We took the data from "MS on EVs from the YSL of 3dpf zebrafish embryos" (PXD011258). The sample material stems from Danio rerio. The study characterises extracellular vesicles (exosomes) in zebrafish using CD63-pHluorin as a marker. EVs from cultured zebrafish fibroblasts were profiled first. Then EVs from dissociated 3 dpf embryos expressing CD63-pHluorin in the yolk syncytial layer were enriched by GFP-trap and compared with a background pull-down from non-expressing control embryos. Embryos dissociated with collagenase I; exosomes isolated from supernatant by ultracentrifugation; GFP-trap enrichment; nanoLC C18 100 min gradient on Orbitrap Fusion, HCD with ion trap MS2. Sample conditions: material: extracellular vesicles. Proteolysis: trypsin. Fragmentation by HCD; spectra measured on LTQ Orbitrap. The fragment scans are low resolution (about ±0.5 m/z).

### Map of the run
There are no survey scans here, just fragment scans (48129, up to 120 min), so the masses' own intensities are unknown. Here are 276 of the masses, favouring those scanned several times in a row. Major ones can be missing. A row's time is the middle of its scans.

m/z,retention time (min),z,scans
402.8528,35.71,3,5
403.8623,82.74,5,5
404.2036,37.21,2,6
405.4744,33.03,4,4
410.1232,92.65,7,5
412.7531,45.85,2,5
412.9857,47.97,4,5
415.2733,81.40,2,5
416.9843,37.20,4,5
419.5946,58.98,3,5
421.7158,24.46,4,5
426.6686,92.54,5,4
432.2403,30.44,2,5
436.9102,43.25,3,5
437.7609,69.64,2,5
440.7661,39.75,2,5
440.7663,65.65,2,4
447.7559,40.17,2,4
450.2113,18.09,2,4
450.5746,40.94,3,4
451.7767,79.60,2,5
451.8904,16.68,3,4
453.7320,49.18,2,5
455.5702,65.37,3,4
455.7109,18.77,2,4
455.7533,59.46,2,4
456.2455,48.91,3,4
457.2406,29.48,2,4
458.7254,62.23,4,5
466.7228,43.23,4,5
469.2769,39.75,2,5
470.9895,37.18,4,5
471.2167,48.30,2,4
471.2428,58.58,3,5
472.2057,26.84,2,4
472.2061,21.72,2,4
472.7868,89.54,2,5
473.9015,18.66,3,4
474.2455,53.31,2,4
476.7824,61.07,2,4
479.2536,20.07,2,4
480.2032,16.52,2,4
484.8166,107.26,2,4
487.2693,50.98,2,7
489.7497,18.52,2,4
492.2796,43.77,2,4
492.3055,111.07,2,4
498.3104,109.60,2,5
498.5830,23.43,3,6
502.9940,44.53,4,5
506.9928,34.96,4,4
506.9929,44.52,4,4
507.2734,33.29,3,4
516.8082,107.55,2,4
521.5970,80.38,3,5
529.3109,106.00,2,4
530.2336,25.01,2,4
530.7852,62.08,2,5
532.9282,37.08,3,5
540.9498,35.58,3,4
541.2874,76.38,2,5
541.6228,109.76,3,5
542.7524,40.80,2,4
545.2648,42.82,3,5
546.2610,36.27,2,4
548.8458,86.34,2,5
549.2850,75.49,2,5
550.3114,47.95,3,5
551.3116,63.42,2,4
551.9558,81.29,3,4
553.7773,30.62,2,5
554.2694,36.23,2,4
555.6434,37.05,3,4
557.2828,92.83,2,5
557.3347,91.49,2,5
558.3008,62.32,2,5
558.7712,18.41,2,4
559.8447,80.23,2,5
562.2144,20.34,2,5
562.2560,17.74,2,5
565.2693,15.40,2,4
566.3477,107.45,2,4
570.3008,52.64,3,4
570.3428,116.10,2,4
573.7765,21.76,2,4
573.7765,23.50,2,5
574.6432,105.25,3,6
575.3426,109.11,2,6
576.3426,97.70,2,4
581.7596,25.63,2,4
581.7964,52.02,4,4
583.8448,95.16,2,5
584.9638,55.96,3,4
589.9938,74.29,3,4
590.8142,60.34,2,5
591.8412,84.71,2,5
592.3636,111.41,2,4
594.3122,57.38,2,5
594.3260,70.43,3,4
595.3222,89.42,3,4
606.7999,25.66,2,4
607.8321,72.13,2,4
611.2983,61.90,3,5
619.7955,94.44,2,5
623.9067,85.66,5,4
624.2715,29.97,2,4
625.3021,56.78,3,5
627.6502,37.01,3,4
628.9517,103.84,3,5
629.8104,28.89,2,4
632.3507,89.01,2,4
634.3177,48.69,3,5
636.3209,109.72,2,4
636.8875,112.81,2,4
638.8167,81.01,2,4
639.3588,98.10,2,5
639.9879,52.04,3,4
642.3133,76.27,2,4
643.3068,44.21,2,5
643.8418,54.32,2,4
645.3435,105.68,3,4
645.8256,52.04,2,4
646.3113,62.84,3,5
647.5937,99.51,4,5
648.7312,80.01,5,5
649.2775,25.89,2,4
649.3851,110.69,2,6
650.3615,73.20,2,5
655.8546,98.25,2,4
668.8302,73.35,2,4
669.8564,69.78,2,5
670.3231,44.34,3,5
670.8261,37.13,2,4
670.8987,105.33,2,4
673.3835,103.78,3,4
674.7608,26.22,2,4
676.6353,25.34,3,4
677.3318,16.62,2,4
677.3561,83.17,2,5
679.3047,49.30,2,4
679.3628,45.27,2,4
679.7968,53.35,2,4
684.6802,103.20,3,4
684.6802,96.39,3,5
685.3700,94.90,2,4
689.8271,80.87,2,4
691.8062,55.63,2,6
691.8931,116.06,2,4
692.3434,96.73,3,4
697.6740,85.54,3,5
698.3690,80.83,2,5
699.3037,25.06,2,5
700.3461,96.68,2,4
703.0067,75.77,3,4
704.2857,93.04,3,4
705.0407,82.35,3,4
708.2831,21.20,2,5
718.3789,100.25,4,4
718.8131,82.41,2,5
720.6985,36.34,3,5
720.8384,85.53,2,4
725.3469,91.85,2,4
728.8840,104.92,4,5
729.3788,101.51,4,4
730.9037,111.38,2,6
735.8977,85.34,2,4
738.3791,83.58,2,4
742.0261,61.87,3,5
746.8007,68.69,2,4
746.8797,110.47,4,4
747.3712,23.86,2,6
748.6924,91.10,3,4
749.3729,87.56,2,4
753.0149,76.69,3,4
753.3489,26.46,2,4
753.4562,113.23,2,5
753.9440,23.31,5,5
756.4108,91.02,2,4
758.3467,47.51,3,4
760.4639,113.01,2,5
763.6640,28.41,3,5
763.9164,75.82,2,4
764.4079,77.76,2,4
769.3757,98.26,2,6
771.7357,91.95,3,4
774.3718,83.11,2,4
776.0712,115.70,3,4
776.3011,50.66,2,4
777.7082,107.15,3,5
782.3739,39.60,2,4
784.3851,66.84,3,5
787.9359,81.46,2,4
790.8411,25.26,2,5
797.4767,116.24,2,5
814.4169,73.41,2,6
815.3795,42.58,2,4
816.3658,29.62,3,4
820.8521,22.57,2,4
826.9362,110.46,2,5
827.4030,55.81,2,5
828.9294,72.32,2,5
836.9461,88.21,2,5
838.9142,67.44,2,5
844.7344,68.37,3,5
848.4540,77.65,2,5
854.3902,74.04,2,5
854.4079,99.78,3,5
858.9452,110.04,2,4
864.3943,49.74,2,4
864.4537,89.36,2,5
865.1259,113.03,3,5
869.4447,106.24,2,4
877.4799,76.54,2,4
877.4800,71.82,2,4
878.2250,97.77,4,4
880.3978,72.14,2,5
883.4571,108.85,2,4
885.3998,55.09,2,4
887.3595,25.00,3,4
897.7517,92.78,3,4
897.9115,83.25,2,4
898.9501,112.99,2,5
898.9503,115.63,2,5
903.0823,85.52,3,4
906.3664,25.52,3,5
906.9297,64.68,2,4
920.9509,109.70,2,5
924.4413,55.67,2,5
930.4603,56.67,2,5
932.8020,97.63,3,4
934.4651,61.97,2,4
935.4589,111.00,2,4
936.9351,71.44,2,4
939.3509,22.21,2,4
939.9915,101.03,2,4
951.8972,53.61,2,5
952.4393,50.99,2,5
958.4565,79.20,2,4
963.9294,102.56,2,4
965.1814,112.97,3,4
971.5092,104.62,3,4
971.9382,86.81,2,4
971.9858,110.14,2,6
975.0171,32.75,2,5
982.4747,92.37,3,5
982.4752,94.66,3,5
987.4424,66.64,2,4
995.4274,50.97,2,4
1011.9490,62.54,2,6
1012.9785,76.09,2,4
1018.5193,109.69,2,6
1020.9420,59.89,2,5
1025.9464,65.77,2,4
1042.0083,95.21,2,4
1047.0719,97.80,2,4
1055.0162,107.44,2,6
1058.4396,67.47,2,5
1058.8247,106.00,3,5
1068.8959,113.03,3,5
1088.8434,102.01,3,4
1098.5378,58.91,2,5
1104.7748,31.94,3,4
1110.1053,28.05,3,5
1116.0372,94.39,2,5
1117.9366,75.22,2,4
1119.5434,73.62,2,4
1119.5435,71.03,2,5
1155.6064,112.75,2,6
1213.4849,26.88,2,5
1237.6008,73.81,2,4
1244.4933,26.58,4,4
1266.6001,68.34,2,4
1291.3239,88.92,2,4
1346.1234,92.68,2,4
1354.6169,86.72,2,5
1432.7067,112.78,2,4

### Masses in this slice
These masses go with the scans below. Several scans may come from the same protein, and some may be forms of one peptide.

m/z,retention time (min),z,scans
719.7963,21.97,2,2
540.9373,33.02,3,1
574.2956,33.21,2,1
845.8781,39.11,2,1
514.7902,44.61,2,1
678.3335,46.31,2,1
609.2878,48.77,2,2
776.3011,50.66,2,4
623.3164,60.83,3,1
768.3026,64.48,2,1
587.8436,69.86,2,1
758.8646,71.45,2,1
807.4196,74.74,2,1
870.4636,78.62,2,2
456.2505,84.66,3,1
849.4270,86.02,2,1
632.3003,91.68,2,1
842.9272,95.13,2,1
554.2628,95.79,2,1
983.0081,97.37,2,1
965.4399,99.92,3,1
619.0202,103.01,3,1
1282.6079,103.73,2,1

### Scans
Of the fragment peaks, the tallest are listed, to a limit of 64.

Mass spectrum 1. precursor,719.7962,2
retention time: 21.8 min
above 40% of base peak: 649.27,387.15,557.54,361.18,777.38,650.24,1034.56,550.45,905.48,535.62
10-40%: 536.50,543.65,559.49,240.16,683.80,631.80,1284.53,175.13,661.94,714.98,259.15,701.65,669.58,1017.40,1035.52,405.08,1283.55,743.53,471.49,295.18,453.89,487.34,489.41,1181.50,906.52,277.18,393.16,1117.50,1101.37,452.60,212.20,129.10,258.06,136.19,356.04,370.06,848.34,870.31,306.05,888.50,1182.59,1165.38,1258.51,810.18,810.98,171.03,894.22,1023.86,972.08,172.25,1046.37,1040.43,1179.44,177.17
First choice: EQM[Oxidation]EQQC[Carbamidomethyl]QWR
ID confidence: 0.99
From: Beta-crystallin A2 (cryba2a, Q6IQU2)
Labelled peaks: y1 175.13, b2-H2O 240.16, b2 258.06, y2 361.18, b3-H2O 387.15, b3 405.08, y3 489.41, y4 649.27, y5 777.38, y6 905.48, y6 isotope 906.52, y7-NH3 1017.40, y7 1034.56, y7 isotope 1035.52, y8 1181.50, y8 isotope 1182.59

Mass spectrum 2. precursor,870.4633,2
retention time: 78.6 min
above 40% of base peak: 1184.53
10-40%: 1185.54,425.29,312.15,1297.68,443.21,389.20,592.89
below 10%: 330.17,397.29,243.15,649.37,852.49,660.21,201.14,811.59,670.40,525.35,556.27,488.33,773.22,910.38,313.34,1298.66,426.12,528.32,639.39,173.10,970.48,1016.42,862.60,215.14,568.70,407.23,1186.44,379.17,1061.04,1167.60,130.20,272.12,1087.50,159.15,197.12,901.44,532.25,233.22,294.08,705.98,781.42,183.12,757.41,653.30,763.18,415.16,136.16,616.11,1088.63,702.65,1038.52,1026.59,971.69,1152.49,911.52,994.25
First choice: ELSIIPADQLQQEQK
ID confidence: 0.99
From: Uncharacterized protein LOC405880 (tm6sf2a, A0A8N1TQE5)
Labelled peaks: a2 215.14, b2 243.15, b3-H2O 312.15, b3 330.17, a4 415.16, b4-H2O 425.29, b4-H2O isotope 426.12, b4 443.21, a5 528.32, y4 532.25, b5 556.27, y10 2+ 592.89, y11 2+ 649.37, b6 653.30, y5 660.21, y12 2+ 705.98, y6 773.22, y7 901.44, y8 1016.42, y9 1087.50, y9 isotope 1088.63, y10-NH3 1167.60, y10 1184.53, y10 isotope 1185.54, y11 1297.68, y11 isotope 1298.66

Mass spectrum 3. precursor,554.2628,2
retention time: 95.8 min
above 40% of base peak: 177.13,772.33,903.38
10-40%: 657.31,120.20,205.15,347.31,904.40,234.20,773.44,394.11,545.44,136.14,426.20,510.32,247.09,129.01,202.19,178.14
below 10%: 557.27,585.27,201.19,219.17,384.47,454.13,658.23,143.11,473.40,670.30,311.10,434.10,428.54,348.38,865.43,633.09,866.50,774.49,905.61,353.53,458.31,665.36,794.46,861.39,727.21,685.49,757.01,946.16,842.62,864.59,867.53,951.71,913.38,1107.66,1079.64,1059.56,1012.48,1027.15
First choice: GFMDFYISK
ID confidence: 0.99
From: Uncharacterized protein LOC405880 (tm6sf2a, A0A8N1TQE5)
Labelled peaks: immonium F 120.20, y1-H2O 129.01, immonium Y 136.14, a2 177.13, b2 205.15, y2 234.20, y3 347.31, y4 510.32, parent-H2O 2+ 545.44, y5 657.31, y5 isotope 658.23, y6 772.33, y6 isotope 773.44, y7 903.38, y7 isotope 904.40

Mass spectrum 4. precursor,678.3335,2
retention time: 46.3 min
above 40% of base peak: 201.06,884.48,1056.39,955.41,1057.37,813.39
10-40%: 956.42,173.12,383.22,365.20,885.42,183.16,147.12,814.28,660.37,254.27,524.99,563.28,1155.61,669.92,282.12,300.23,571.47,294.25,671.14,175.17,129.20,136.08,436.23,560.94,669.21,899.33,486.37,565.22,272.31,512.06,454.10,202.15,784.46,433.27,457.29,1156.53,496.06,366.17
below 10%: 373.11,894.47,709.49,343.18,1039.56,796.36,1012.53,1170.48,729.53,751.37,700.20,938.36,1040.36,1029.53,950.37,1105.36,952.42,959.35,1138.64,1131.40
First choice: EAVTAANQNYFK
ID confidence: 0.99
From: UDP-galactose translocator isoform X1 (slc35a2, A0AB32TYL4)
Labelled peaks: y1-H2O 129.20, immonium Y 136.08, y1 147.12, a2 173.12, b2-H2O 183.16, b2 201.06, b3-H2O 282.12, y2 294.25, b3 300.23, b4-H2O 383.22, y3 457.29, parent-H2O 2+ 669.21, y6-NH3 796.36, y6 813.39, y6 isotope 814.28, y7 884.48, y7 isotope 885.42, b9 899.33, y8-NH3 938.36, y8 955.41, y8 isotope 956.42, y9 1056.39, y9 isotope 1057.37, y10-NH3 1138.64, y10 1155.61, y10 isotope 1156.53

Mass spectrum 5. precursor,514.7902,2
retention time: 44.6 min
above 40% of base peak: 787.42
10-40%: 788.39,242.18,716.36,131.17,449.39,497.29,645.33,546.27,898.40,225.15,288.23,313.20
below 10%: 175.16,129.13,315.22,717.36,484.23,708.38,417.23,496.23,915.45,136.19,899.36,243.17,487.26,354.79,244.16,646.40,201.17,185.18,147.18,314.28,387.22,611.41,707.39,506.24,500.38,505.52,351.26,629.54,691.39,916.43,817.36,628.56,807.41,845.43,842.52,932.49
First choice: LQAAVEEIR
ID confidence: 0.99
From: Cytoskeleton-associated protein 4 (ckap4, Q6NW47)
Labelled peaks: y1 175.16, b2-NH3 225.15, b2 242.18, y2 288.23, b3 313.20, y3 417.23, y8-H2O 2+ 449.39, y4 546.27, y5 645.33, y5 isotope 646.40, y6 716.36, y6 isotope 717.36, y7 787.42, y7 isotope 788.39, y8-NH3 898.40, y8-NH3 isotope 899.36, y8 915.45, y8 isotope 916.43

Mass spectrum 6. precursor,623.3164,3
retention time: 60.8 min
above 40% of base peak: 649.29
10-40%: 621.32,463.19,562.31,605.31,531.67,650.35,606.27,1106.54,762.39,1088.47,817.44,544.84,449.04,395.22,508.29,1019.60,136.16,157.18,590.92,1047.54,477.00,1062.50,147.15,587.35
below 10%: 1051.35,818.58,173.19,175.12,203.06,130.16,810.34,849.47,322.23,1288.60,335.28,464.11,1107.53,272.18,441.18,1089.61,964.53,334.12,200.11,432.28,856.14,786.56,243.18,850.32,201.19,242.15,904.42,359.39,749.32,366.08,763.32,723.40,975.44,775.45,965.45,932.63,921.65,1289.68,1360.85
First choice: IQEHLPVSDSLSVQC[Carbamidomethyl]R
ID confidence: 0.99
From: Carnitine O-palmitoyltransferase 1, liver isoform (LOC100333227, A0AC58ISI1)
Labelled peaks: y1-H2O 157.18, y1 175.12, b2 242.15, y2 335.28, y3 463.19, y3 isotope 464.11, b4 508.29, b10-H2O 2+ 544.84, y4 562.31, b5 621.32, y5 649.29, y5 isotope 650.35, y13 2+ 749.32, y6 762.39, y6 isotope 763.32, b7 817.44, y7 849.47, y7 isotope 850.32, b8 904.42, y8 964.53, y8 isotope 965.45, b9 1019.60, y9 1051.35, b10-H2O 1088.47, b10-H2O isotope 1089.61, b10 1106.54, b10 isotope 1107.53, b12-H2O 1288.60

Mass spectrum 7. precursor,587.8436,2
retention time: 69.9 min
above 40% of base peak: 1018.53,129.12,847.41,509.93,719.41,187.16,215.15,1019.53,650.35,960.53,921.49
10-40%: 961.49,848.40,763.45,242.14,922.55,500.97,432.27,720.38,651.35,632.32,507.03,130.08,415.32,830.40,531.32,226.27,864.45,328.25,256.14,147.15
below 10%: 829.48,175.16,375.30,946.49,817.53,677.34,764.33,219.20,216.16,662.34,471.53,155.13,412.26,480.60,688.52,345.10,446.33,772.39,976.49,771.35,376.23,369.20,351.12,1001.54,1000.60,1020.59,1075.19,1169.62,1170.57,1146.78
First choice: TLIQSTVGSLR
ID confidence: 0.99
From: Cytoskeleton-associated protein 4 (ckap4, Q6NW47)
Labelled peaks: y1 175.16, a2 187.16, b2 215.15, b3 328.25, y7-H2O 2+ 351.12, y3 375.30, y4-NH3 or y8-H2O 2+ 415.32, y4 432.27, y5 531.32, y6 632.32, y7 719.41, y7 isotope 720.38, a8 772.39, y8-H2O 829.48, y8-NH3 830.40, y8 847.41, y8 isotope 848.40, y9 960.53, y9 isotope 961.49, b10 1000.60

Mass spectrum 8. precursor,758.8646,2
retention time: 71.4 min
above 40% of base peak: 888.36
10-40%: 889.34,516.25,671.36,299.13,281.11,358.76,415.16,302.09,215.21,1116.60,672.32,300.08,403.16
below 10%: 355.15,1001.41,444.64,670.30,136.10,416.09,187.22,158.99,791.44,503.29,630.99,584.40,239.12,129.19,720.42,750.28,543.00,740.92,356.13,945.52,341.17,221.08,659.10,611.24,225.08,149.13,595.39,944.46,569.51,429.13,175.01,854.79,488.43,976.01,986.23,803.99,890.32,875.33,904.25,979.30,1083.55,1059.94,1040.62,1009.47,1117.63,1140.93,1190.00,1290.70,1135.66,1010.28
First choice: LTWDIPAQC[Carbamidomethyl]QER
ID confidence: 0.99
From: Carnitine O-palmitoyltransferase 1, liver isoform (LOC100333227, A0AC58ISI1)
Labelled peaks: immonium W 158.99, y1 175.01, a2 187.22, b2 215.21, y3-NH3 415.16, y7 2+ 444.64, a4 488.43, b4 516.25, b5-H2O 611.24, y5 720.42, y6 791.44, y7 888.36, y7 isotope 889.34, y8 1001.41, y9 1116.60, y9 isotope 1117.63

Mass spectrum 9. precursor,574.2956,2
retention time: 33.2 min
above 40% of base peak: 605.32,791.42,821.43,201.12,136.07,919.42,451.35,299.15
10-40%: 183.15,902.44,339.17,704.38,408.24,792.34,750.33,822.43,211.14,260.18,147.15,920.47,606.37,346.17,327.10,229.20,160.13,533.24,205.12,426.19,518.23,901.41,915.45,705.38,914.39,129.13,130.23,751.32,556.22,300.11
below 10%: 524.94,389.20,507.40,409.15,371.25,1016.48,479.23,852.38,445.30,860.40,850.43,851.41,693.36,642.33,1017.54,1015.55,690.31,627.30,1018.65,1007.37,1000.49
First choice: EVQSVSEEIK
ID confidence: 0.99
From: Cytoskeleton-associated protein 4 (ckap4, Q6NW47)
Labelled peaks: y1-H2O 129.13, y1 147.15, a2 201.12, b2-H2O 211.14, b2 229.20, y2 260.18, b3-H2O 339.17, y3-H2O 371.25, y3 389.20, b4-H2O 426.19, y4 518.23, y5 605.32, y5 isotope 606.37, y6 704.38, y6 isotope 705.38, y7 791.42, y7 isotope 792.34, a8 860.40, y8-H2O 901.41, y8-NH3 902.44, y8 919.42, y8 isotope 920.47, y9-H2O 1000.49

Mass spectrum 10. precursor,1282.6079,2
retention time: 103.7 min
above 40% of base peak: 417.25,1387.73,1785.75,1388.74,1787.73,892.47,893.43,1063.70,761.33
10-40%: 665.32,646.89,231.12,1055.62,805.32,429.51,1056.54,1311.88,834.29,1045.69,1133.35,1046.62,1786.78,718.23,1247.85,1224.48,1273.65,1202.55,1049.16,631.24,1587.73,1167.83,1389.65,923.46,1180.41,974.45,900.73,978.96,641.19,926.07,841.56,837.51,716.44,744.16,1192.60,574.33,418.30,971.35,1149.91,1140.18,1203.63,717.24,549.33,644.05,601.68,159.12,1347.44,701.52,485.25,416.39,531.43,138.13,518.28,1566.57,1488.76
First choice: TEWFTNPTTVNAFYSSSTNQIR
ID confidence: 0.99
From: Phosphate-regulating neutral endopeptidase PHEX isoform X1 (phex, A0AC58IPQ3)
Labelled peaks: immonium W 159.12, b2 231.12, y3 416.39, b3 417.25, b3 isotope 418.30, y5 631.24, b5 665.32, y6-NH3 701.52, y6 718.23, y13 2+ 744.16, b6-H2O 761.33, y7 805.32, y8 892.47, y9 1055.62, y20 2+ 1167.83, y10 1202.55, y10 isotope 1203.63, y12 1387.73, y12 isotope 1388.74, y14 1587.73, y16 1785.75, y16 isotope 1786.78

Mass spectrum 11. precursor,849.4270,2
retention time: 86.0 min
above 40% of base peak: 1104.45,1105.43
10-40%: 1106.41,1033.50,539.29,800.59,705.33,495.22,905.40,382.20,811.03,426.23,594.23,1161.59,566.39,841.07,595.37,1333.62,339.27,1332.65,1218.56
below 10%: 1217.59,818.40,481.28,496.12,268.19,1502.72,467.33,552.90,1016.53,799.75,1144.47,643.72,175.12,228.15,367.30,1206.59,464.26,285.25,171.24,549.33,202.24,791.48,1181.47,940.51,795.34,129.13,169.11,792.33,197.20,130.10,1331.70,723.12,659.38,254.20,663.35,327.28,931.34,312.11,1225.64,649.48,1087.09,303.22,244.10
First choice: VPGLNIPLC[Carbamidomethyl]AAQC[Carbamidomethyl]ER
ID confidence: 0.99
From: Carnitine O-palmitoyltransferase 1, liver isoform (LOC100333227, A0AC58ISI1)
Labelled peaks: a2 169.11, y1 175.12, b2 197.20, b3 254.20, a4 339.27, b4 367.30, b5 481.28, y8-H2O 2+ 495.22, y9 2+ 552.90, a6 566.39, b6 594.23, y5 663.35, y12 2+ 723.12, y14 2+ 799.75, y9 1104.45, y9 isotope 1105.43, a12 1206.59, y10 1217.59, y11 1331.70

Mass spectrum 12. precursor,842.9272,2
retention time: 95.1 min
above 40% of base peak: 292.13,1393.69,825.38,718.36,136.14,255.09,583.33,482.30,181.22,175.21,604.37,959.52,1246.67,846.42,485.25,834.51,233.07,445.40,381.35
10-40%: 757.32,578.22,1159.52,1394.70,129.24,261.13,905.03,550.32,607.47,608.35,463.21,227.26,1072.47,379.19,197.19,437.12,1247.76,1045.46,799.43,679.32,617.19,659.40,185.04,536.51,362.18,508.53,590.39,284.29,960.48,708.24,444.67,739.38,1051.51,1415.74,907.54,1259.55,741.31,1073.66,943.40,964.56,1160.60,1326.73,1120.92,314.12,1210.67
First choice: YQFSSLLQNPQGFR
ID confidence: 0.99
From: Inactive dipeptidyl peptidase 10 isoform X2 (dpp10, A0AC58GIC8)
Labelled peaks: y1 175.21, b2 292.13, y3-NH3 362.18, y3 379.19, y5 604.37, b6-H2O 708.24, y6 718.36, y7 846.42, y8 959.52, y8 isotope 960.48, y9 1072.47, y9 isotope 1073.66, y10 1159.52, y11 1246.67, y11 isotope 1247.76, y12 1393.69, y12 isotope 1394.70

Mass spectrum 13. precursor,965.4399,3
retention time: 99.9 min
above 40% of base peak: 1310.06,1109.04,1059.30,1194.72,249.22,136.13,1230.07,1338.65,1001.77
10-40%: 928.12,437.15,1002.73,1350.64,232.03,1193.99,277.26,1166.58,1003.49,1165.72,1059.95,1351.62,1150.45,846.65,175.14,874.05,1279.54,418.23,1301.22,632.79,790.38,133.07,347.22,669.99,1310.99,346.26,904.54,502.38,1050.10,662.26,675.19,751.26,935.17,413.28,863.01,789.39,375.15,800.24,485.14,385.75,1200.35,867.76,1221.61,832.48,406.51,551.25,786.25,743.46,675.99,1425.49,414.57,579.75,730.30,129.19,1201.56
First choice: YLC[Carbamidomethyl]AGNVDFYNNLAEFNVDKEAGDR
ID confidence: 0.99
From: Glycogen [starch] synthase (gys1, Q7SYB8)
Labelled peaks: immonium Y 136.13, y1 175.14, a2 249.22, b2 277.26, y3 347.22, y4 418.23, b3 437.15, y9 2+ 502.38, b6-NH3 662.26, y14 2+ 789.39, y7 790.38, y15 2+ 846.65, y16 2+ 928.12, y17 2+ 1001.77, y18-H2O 2+ 1050.10, y18 2+ 1059.30, y10 1150.45, y20 2+ or b20-H2O 2+ 1165.72, y21 2+ 1193.99, y11 1279.54, y23 2+ 1310.06, y12 1350.64, y12 isotope 1351.62

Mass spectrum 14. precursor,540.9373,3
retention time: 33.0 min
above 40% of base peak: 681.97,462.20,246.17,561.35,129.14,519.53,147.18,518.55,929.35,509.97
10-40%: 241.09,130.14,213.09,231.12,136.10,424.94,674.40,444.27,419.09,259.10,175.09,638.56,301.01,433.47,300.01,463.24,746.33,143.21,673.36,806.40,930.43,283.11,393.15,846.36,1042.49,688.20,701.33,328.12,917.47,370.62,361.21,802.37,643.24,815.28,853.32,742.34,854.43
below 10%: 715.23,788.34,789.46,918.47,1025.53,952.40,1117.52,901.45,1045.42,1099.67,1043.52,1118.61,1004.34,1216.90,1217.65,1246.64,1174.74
First choice: EESTEKENLVTDVK
ID confidence: 0.99
From: Uncharacterized protein si:dkey-88l16.3 isoform X1 (si:dkey-88l16.3, A0AC58GLH5)
Labelled peaks: y1-H2O 129.14, y1 147.18, a2 231.12, b2-H2O 241.09, y2 246.17, b2 259.10, b3-H2O 328.12, y3 361.21, y4-H2O 444.27, y4 462.20, y4 isotope 463.24, y5 561.35, y11 2+ 638.56, y6 674.40, y12 2+ 681.97, b12 2+ 688.20, y13 2+ 746.33, y7 788.34, y8 917.47, y8 isotope 918.47, b8-H2O 929.35, b8-H2O isotope 930.43, b9-H2O 1042.49, b9-H2O isotope 1043.52, y10 1174.74

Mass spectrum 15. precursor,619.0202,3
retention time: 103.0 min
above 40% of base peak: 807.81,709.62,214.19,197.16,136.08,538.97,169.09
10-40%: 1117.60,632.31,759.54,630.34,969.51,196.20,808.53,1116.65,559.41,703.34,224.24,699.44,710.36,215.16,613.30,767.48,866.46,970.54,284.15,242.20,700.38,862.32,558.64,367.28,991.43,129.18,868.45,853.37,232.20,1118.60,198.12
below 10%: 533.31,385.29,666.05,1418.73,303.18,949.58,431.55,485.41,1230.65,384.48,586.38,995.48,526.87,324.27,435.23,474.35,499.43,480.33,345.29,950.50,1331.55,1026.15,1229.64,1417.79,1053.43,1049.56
First choice: QLPVSTIFTTHATLLGR
ID confidence: 0.99
From: Glycogen [starch] synthase (gys1, Q7SYB8)
Labelled peaks: a2 or y2-H2O 214.19, b2-H2O 224.24, y2 232.20, b2 242.20, y9 3+ 324.27, y3 345.29, y7 2+ 384.48, y9 2+ or b9-H2O 2+ 485.41, y15 3+ 538.97, y10 2+ 558.64, y5 559.41, y6 630.34, y12 2+ 666.05, b13 2+ 699.44, y13 2+ 709.62, y7 767.48, y15 2+ 807.81, y8 868.45, y9 969.51, y9 isotope 970.54, y10 1116.65, y11 1229.64, y13 1417.79

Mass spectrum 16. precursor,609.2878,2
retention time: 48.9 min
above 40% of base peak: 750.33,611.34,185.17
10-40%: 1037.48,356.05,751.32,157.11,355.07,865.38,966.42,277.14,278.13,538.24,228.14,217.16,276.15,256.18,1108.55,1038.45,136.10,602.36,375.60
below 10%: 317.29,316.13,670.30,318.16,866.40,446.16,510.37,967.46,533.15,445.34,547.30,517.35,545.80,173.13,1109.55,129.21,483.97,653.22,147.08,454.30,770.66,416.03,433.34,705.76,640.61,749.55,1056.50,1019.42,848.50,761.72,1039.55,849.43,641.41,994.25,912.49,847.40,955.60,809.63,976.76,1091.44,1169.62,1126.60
First choice: unknown

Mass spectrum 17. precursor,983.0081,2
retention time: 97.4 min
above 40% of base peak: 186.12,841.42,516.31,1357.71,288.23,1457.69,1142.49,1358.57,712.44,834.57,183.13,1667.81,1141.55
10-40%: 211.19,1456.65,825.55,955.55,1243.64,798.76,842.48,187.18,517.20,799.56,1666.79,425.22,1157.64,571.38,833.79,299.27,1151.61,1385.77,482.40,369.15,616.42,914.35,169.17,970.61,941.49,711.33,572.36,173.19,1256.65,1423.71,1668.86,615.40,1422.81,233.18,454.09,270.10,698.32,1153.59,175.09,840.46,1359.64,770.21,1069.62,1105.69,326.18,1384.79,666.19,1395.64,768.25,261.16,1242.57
First choice: ANIPIVDTGENPEVPFPR
ID confidence: 0.99
From: V-type proton ATPase subunit a (atp6v0a1a, Q6NY92)
Labelled peaks: b2-NH3 169.17, y1 175.09, b2 186.12, b3 299.27, y4 516.31, y4 isotope 517.20, y10 2+ 571.38, y5 615.40, y7 841.42, y7 isotope 842.48, y8 955.55, y10 1141.55, y11 1242.57, y12 1357.71, y12 isotope 1358.57, y13 1456.65, y15 1666.79

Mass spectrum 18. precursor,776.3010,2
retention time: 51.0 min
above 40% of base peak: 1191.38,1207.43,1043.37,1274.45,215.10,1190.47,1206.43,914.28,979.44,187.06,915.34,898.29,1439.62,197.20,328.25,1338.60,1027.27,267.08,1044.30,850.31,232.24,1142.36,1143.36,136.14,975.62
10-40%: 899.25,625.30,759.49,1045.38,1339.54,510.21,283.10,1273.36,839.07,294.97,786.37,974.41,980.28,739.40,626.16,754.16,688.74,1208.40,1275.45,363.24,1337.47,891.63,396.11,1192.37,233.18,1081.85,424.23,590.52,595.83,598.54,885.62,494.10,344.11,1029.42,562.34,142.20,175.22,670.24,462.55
First choice: ITMYEC[Carbamidomethyl]EDM[Oxidation]MGR
ID confidence: 0.85
Close rivals: ITMYEC[Carbamidomethyl]EDMM[Oxidation]GR - 0.15
From: Beta-crystallin A2 (cryba2a, Q6IQU2)
Labelled peaks (best match): immonium Y 136.14, y1 175.22, a2 187.06, b2-H2O 197.20, b2 215.10, y2 232.24, b3-H2O 328.25, y3 363.24, y4 510.21, y5 625.30, y6 754.16, y7 914.28, y8 1043.37, y8 isotope 1044.30, y9 1206.43, y10 1337.47

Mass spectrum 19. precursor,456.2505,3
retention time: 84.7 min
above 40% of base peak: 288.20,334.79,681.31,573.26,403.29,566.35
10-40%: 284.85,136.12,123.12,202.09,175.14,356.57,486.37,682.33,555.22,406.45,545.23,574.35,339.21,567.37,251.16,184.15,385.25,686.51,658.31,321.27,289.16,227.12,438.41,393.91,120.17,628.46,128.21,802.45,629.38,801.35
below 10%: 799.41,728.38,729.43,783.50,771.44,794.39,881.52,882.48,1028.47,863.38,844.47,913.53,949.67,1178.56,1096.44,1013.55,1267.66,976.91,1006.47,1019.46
First choice: KPIFSLDYDLR
ID confidence: 0.99
From: Uncharacterized protein si:dkey-88l16.3 isoform X1 (si:dkey-88l16.3, A0AC58GLH5)
Labelled peaks: immonium F 120.17, immonium Y 136.12, y1 175.14, y3 2+ 202.09, y2 288.20, b3-H2O 321.27, b6-H2O 2+ 334.79, b3 339.21, y3-H2O 385.25, y3 403.29, b4 486.37, y4 566.35, y4 isotope 567.37, b5 573.26, b5 isotope 574.35, y5 681.31, y5 isotope 682.33, b6 686.51, b7-H2O 783.50, y6 794.39, b7 801.35, y7-H2O 863.38, y7 881.52, y8 1028.47

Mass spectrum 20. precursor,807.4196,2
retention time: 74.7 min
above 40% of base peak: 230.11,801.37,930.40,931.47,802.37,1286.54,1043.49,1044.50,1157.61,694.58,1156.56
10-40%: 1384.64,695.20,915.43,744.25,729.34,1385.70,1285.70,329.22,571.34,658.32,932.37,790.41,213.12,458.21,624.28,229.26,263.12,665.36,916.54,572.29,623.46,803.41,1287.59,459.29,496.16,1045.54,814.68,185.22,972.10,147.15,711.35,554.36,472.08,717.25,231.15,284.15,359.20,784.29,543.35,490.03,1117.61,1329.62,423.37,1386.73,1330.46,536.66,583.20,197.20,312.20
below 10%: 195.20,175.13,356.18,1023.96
First choice: TQVELIEPC[Carbamidomethyl]NAALR
ID confidence: 0.99
From: Glycogen [starch] synthase (gys1, Q7SYB8)
Labelled peaks: y1 175.13, b2-NH3 213.12, b2 230.11, b3-NH3 312.20, b3 329.22, y3 359.20, b4 458.21, a5 543.35, b5-NH3 554.36, b5 571.34, y7 801.37, y7 isotope 802.37, y8 930.40, y9 1043.49, y10 1156.56, y11 1285.70, y12 1384.64, y12 isotope 1385.70

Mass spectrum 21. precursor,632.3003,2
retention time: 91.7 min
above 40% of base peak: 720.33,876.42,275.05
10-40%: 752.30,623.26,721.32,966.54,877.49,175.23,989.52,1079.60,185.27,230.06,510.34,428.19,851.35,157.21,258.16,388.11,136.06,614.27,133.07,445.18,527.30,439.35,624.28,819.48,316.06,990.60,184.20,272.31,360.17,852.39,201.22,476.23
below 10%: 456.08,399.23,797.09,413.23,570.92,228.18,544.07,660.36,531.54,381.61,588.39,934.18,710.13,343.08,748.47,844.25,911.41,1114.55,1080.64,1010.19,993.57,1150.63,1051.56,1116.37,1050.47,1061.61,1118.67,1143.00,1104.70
First choice: C[Carbamidomethyl]NIGVPWFDR
ID confidence: 0.99
From: Glycogen [starch] synthase (gys1, Q7SYB8)
Labelled peaks: a1 133.07, y1 175.23, b2 275.05, a3 360.17, b3 388.11, b4-NH3 428.19, b4 445.18, b5-NH3 527.30, y5 720.33, y5 isotope 721.32, y6 819.48, y7 876.42, y7 isotope 877.49, y8 989.52, y8 isotope 990.60, a9 1061.61

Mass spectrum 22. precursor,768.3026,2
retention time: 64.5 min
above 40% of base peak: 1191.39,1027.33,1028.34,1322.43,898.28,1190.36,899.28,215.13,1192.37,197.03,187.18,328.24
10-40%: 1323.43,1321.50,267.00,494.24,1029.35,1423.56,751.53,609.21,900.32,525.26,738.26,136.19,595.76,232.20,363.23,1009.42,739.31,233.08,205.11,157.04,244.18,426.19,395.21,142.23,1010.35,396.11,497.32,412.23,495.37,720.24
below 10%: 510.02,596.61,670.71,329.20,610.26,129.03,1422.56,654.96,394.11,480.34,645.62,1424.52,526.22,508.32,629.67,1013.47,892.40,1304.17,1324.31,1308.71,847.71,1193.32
Against scan 18, this peptide measures about 16.00 Da lighter. Recurring here: that scan's b2, y2 and y3. Moved by the same mass: that scan's y4 to 494.24, y5 to 609.21, y6 to 738.26, y7 to 898.28, y8 to 1027.33.
First choice: ITMYEC[Carbamidomethyl]EDMMGR
ID confidence: 0.99
From: Beta-crystallin A2 (cryba2a, Q6IQU2)
Labelled peaks: immonium Y 136.19, y1-H2O 157.04, a2 187.18, b2-H2O 197.03, b2 215.13, y2 232.20, y3 363.23, y4 494.24, y4 isotope 495.37, y9 2+ 595.76, y5 609.21, y6-H2O 720.24, y6 738.26, y7 898.28, y8 1027.33, y9 1190.36, y10 1321.50, y11 1422.56

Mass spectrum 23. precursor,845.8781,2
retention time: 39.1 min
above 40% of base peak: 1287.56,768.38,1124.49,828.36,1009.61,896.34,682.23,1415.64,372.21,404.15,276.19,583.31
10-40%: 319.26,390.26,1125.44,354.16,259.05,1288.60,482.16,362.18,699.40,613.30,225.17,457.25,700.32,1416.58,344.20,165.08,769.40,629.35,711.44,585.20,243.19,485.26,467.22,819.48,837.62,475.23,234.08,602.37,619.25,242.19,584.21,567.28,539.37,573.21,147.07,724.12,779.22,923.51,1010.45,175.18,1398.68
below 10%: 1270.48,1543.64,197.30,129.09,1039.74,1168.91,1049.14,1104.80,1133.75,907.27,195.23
First choice: M[Oxidation]QQYDLQGQTYGSR
ID confidence: 0.99
From: BOS complex subunit ncln (ncln, Q6NZ07)
Labelled peaks: y1 175.18, b2-NH3 259.05, b2 276.19, y3 319.26, b3 404.15, y4 482.16, b4 567.28, y5 583.31, y5 isotope 584.21, b5 682.23, y6 711.44, y7 768.38, y7 isotope 769.40, y8 896.34, b7 923.51, y9 1009.61, y9 isotope 1010.45, y10 1124.49, y10 isotope 1125.44, y11-NH3 1270.48, y11 1287.56, y11 isotope 1288.60, y12-NH3 1398.68, y12 1415.64, y12 isotope 1416.58, y13 1543.64

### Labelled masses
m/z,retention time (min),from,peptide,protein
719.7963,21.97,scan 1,EQM[Oxidation]EQQC[Carbamidomethyl]QWR,cryba2a
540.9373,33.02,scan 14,EESTEKENLVTDVK,si:dkey-88l16.3
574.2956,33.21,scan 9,EVQSVSEEIK,ckap4
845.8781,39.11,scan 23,M[Oxidation]QQYDLQGQTYGSR,ncln
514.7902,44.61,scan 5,LQAAVEEIR,ckap4
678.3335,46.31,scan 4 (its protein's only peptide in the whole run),EAVTAANQNYFK,slc35a2 (rests on one peptide)
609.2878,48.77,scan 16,unlabelled,-
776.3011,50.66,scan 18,ITMYEC[Carbamidomethyl]EDM[Oxidation]MGR (site uncertain),cryba2a
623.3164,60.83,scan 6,IQEHLPVSDSLSVQC[Carbamidomethyl]R,"Carnitine O-palmitoyltransferase 1, liver isoform (A0AC58ISI1)"
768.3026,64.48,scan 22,ITMYEC[Carbamidomethyl]EDMMGR,cryba2a
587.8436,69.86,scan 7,TLIQSTVGSLR,ckap4
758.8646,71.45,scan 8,LTWDIPAQC[Carbamidomethyl]QER,"Carnitine O-palmitoyltransferase 1, liver isoform (A0AC58ISI1)"
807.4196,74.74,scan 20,TQVELIEPC[Carbamidomethyl]NAALR,gys1
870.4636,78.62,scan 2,ELSIIPADQLQQEQK,tm6sf2a
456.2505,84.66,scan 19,KPIFSLDYDLR,si:dkey-88l16.3
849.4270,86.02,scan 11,VPGLNIPLC[Carbamidomethyl]AAQC[Carbamidomethyl]ER,"Carnitine O-palmitoyltransferase 1, liver isoform (A0AC58ISI1)"
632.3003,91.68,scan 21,C[Carbamidomethyl]NIGVPWFDR,gys1
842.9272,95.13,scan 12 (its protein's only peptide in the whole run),YQFSSLLQNPQGFR,dpp10 (rests on one peptide)
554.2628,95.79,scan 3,GFMDFYISK,tm6sf2a
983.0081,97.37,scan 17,ANIPIVDTGENPEVPFPR,atp6v0a1a
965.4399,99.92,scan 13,YLC[Carbamidomethyl]AGNVDFYNNLAEFNVDKEAGDR,gys1
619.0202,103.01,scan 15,QLPVSTIFTTHATLLGR,gys1
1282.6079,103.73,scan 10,TEWFTNPTTVNAFYSSSTNQIR,phex

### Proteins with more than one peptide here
- Scans 1, 18 and 22: 2 peptides of Beta-crystallin A2 (cryba2a, Q6IQU2). These scans cover residues 5-14 and 108-119 of its 197 residues.
- Scans 2 and 3: 2 peptides of Uncharacterized protein LOC405880 (tm6sf2a, A0A8N1TQE5). These scans cover residues 90-98 and 194-208 of its 376 residues.
- Scans 5, 7 and 9: 3 peptides of Cytoskeleton-associated protein 4 (ckap4, Q6NW47). These scans cover residues 259-268, 272-282 and 385-393 of its 421 residues.
- Scans 6, 8 and 11: 3 peptides of Carnitine O-palmitoyltransferase 1, liver isoform (LOC100333227, A0AC58ISI1). These scans cover residues 87-102, 296-310 and 518-529 of its 786 residues.
- Scans 13, 15, 20 and 21: 4 peptides of Glycogen [starch] synthase (gys1, Q7SYB8). These scans cover residues 75-88, 137-146 and 195-236 of its 700 residues.
- Scans 14 and 19: 2 peptides of Uncharacterized protein si:dkey-88l16.3 isoform X1 (si:dkey-88l16.3, A0AC58GLH5). These scans cover residues 3107-3117 and 3851-3864 of its 3896 residues.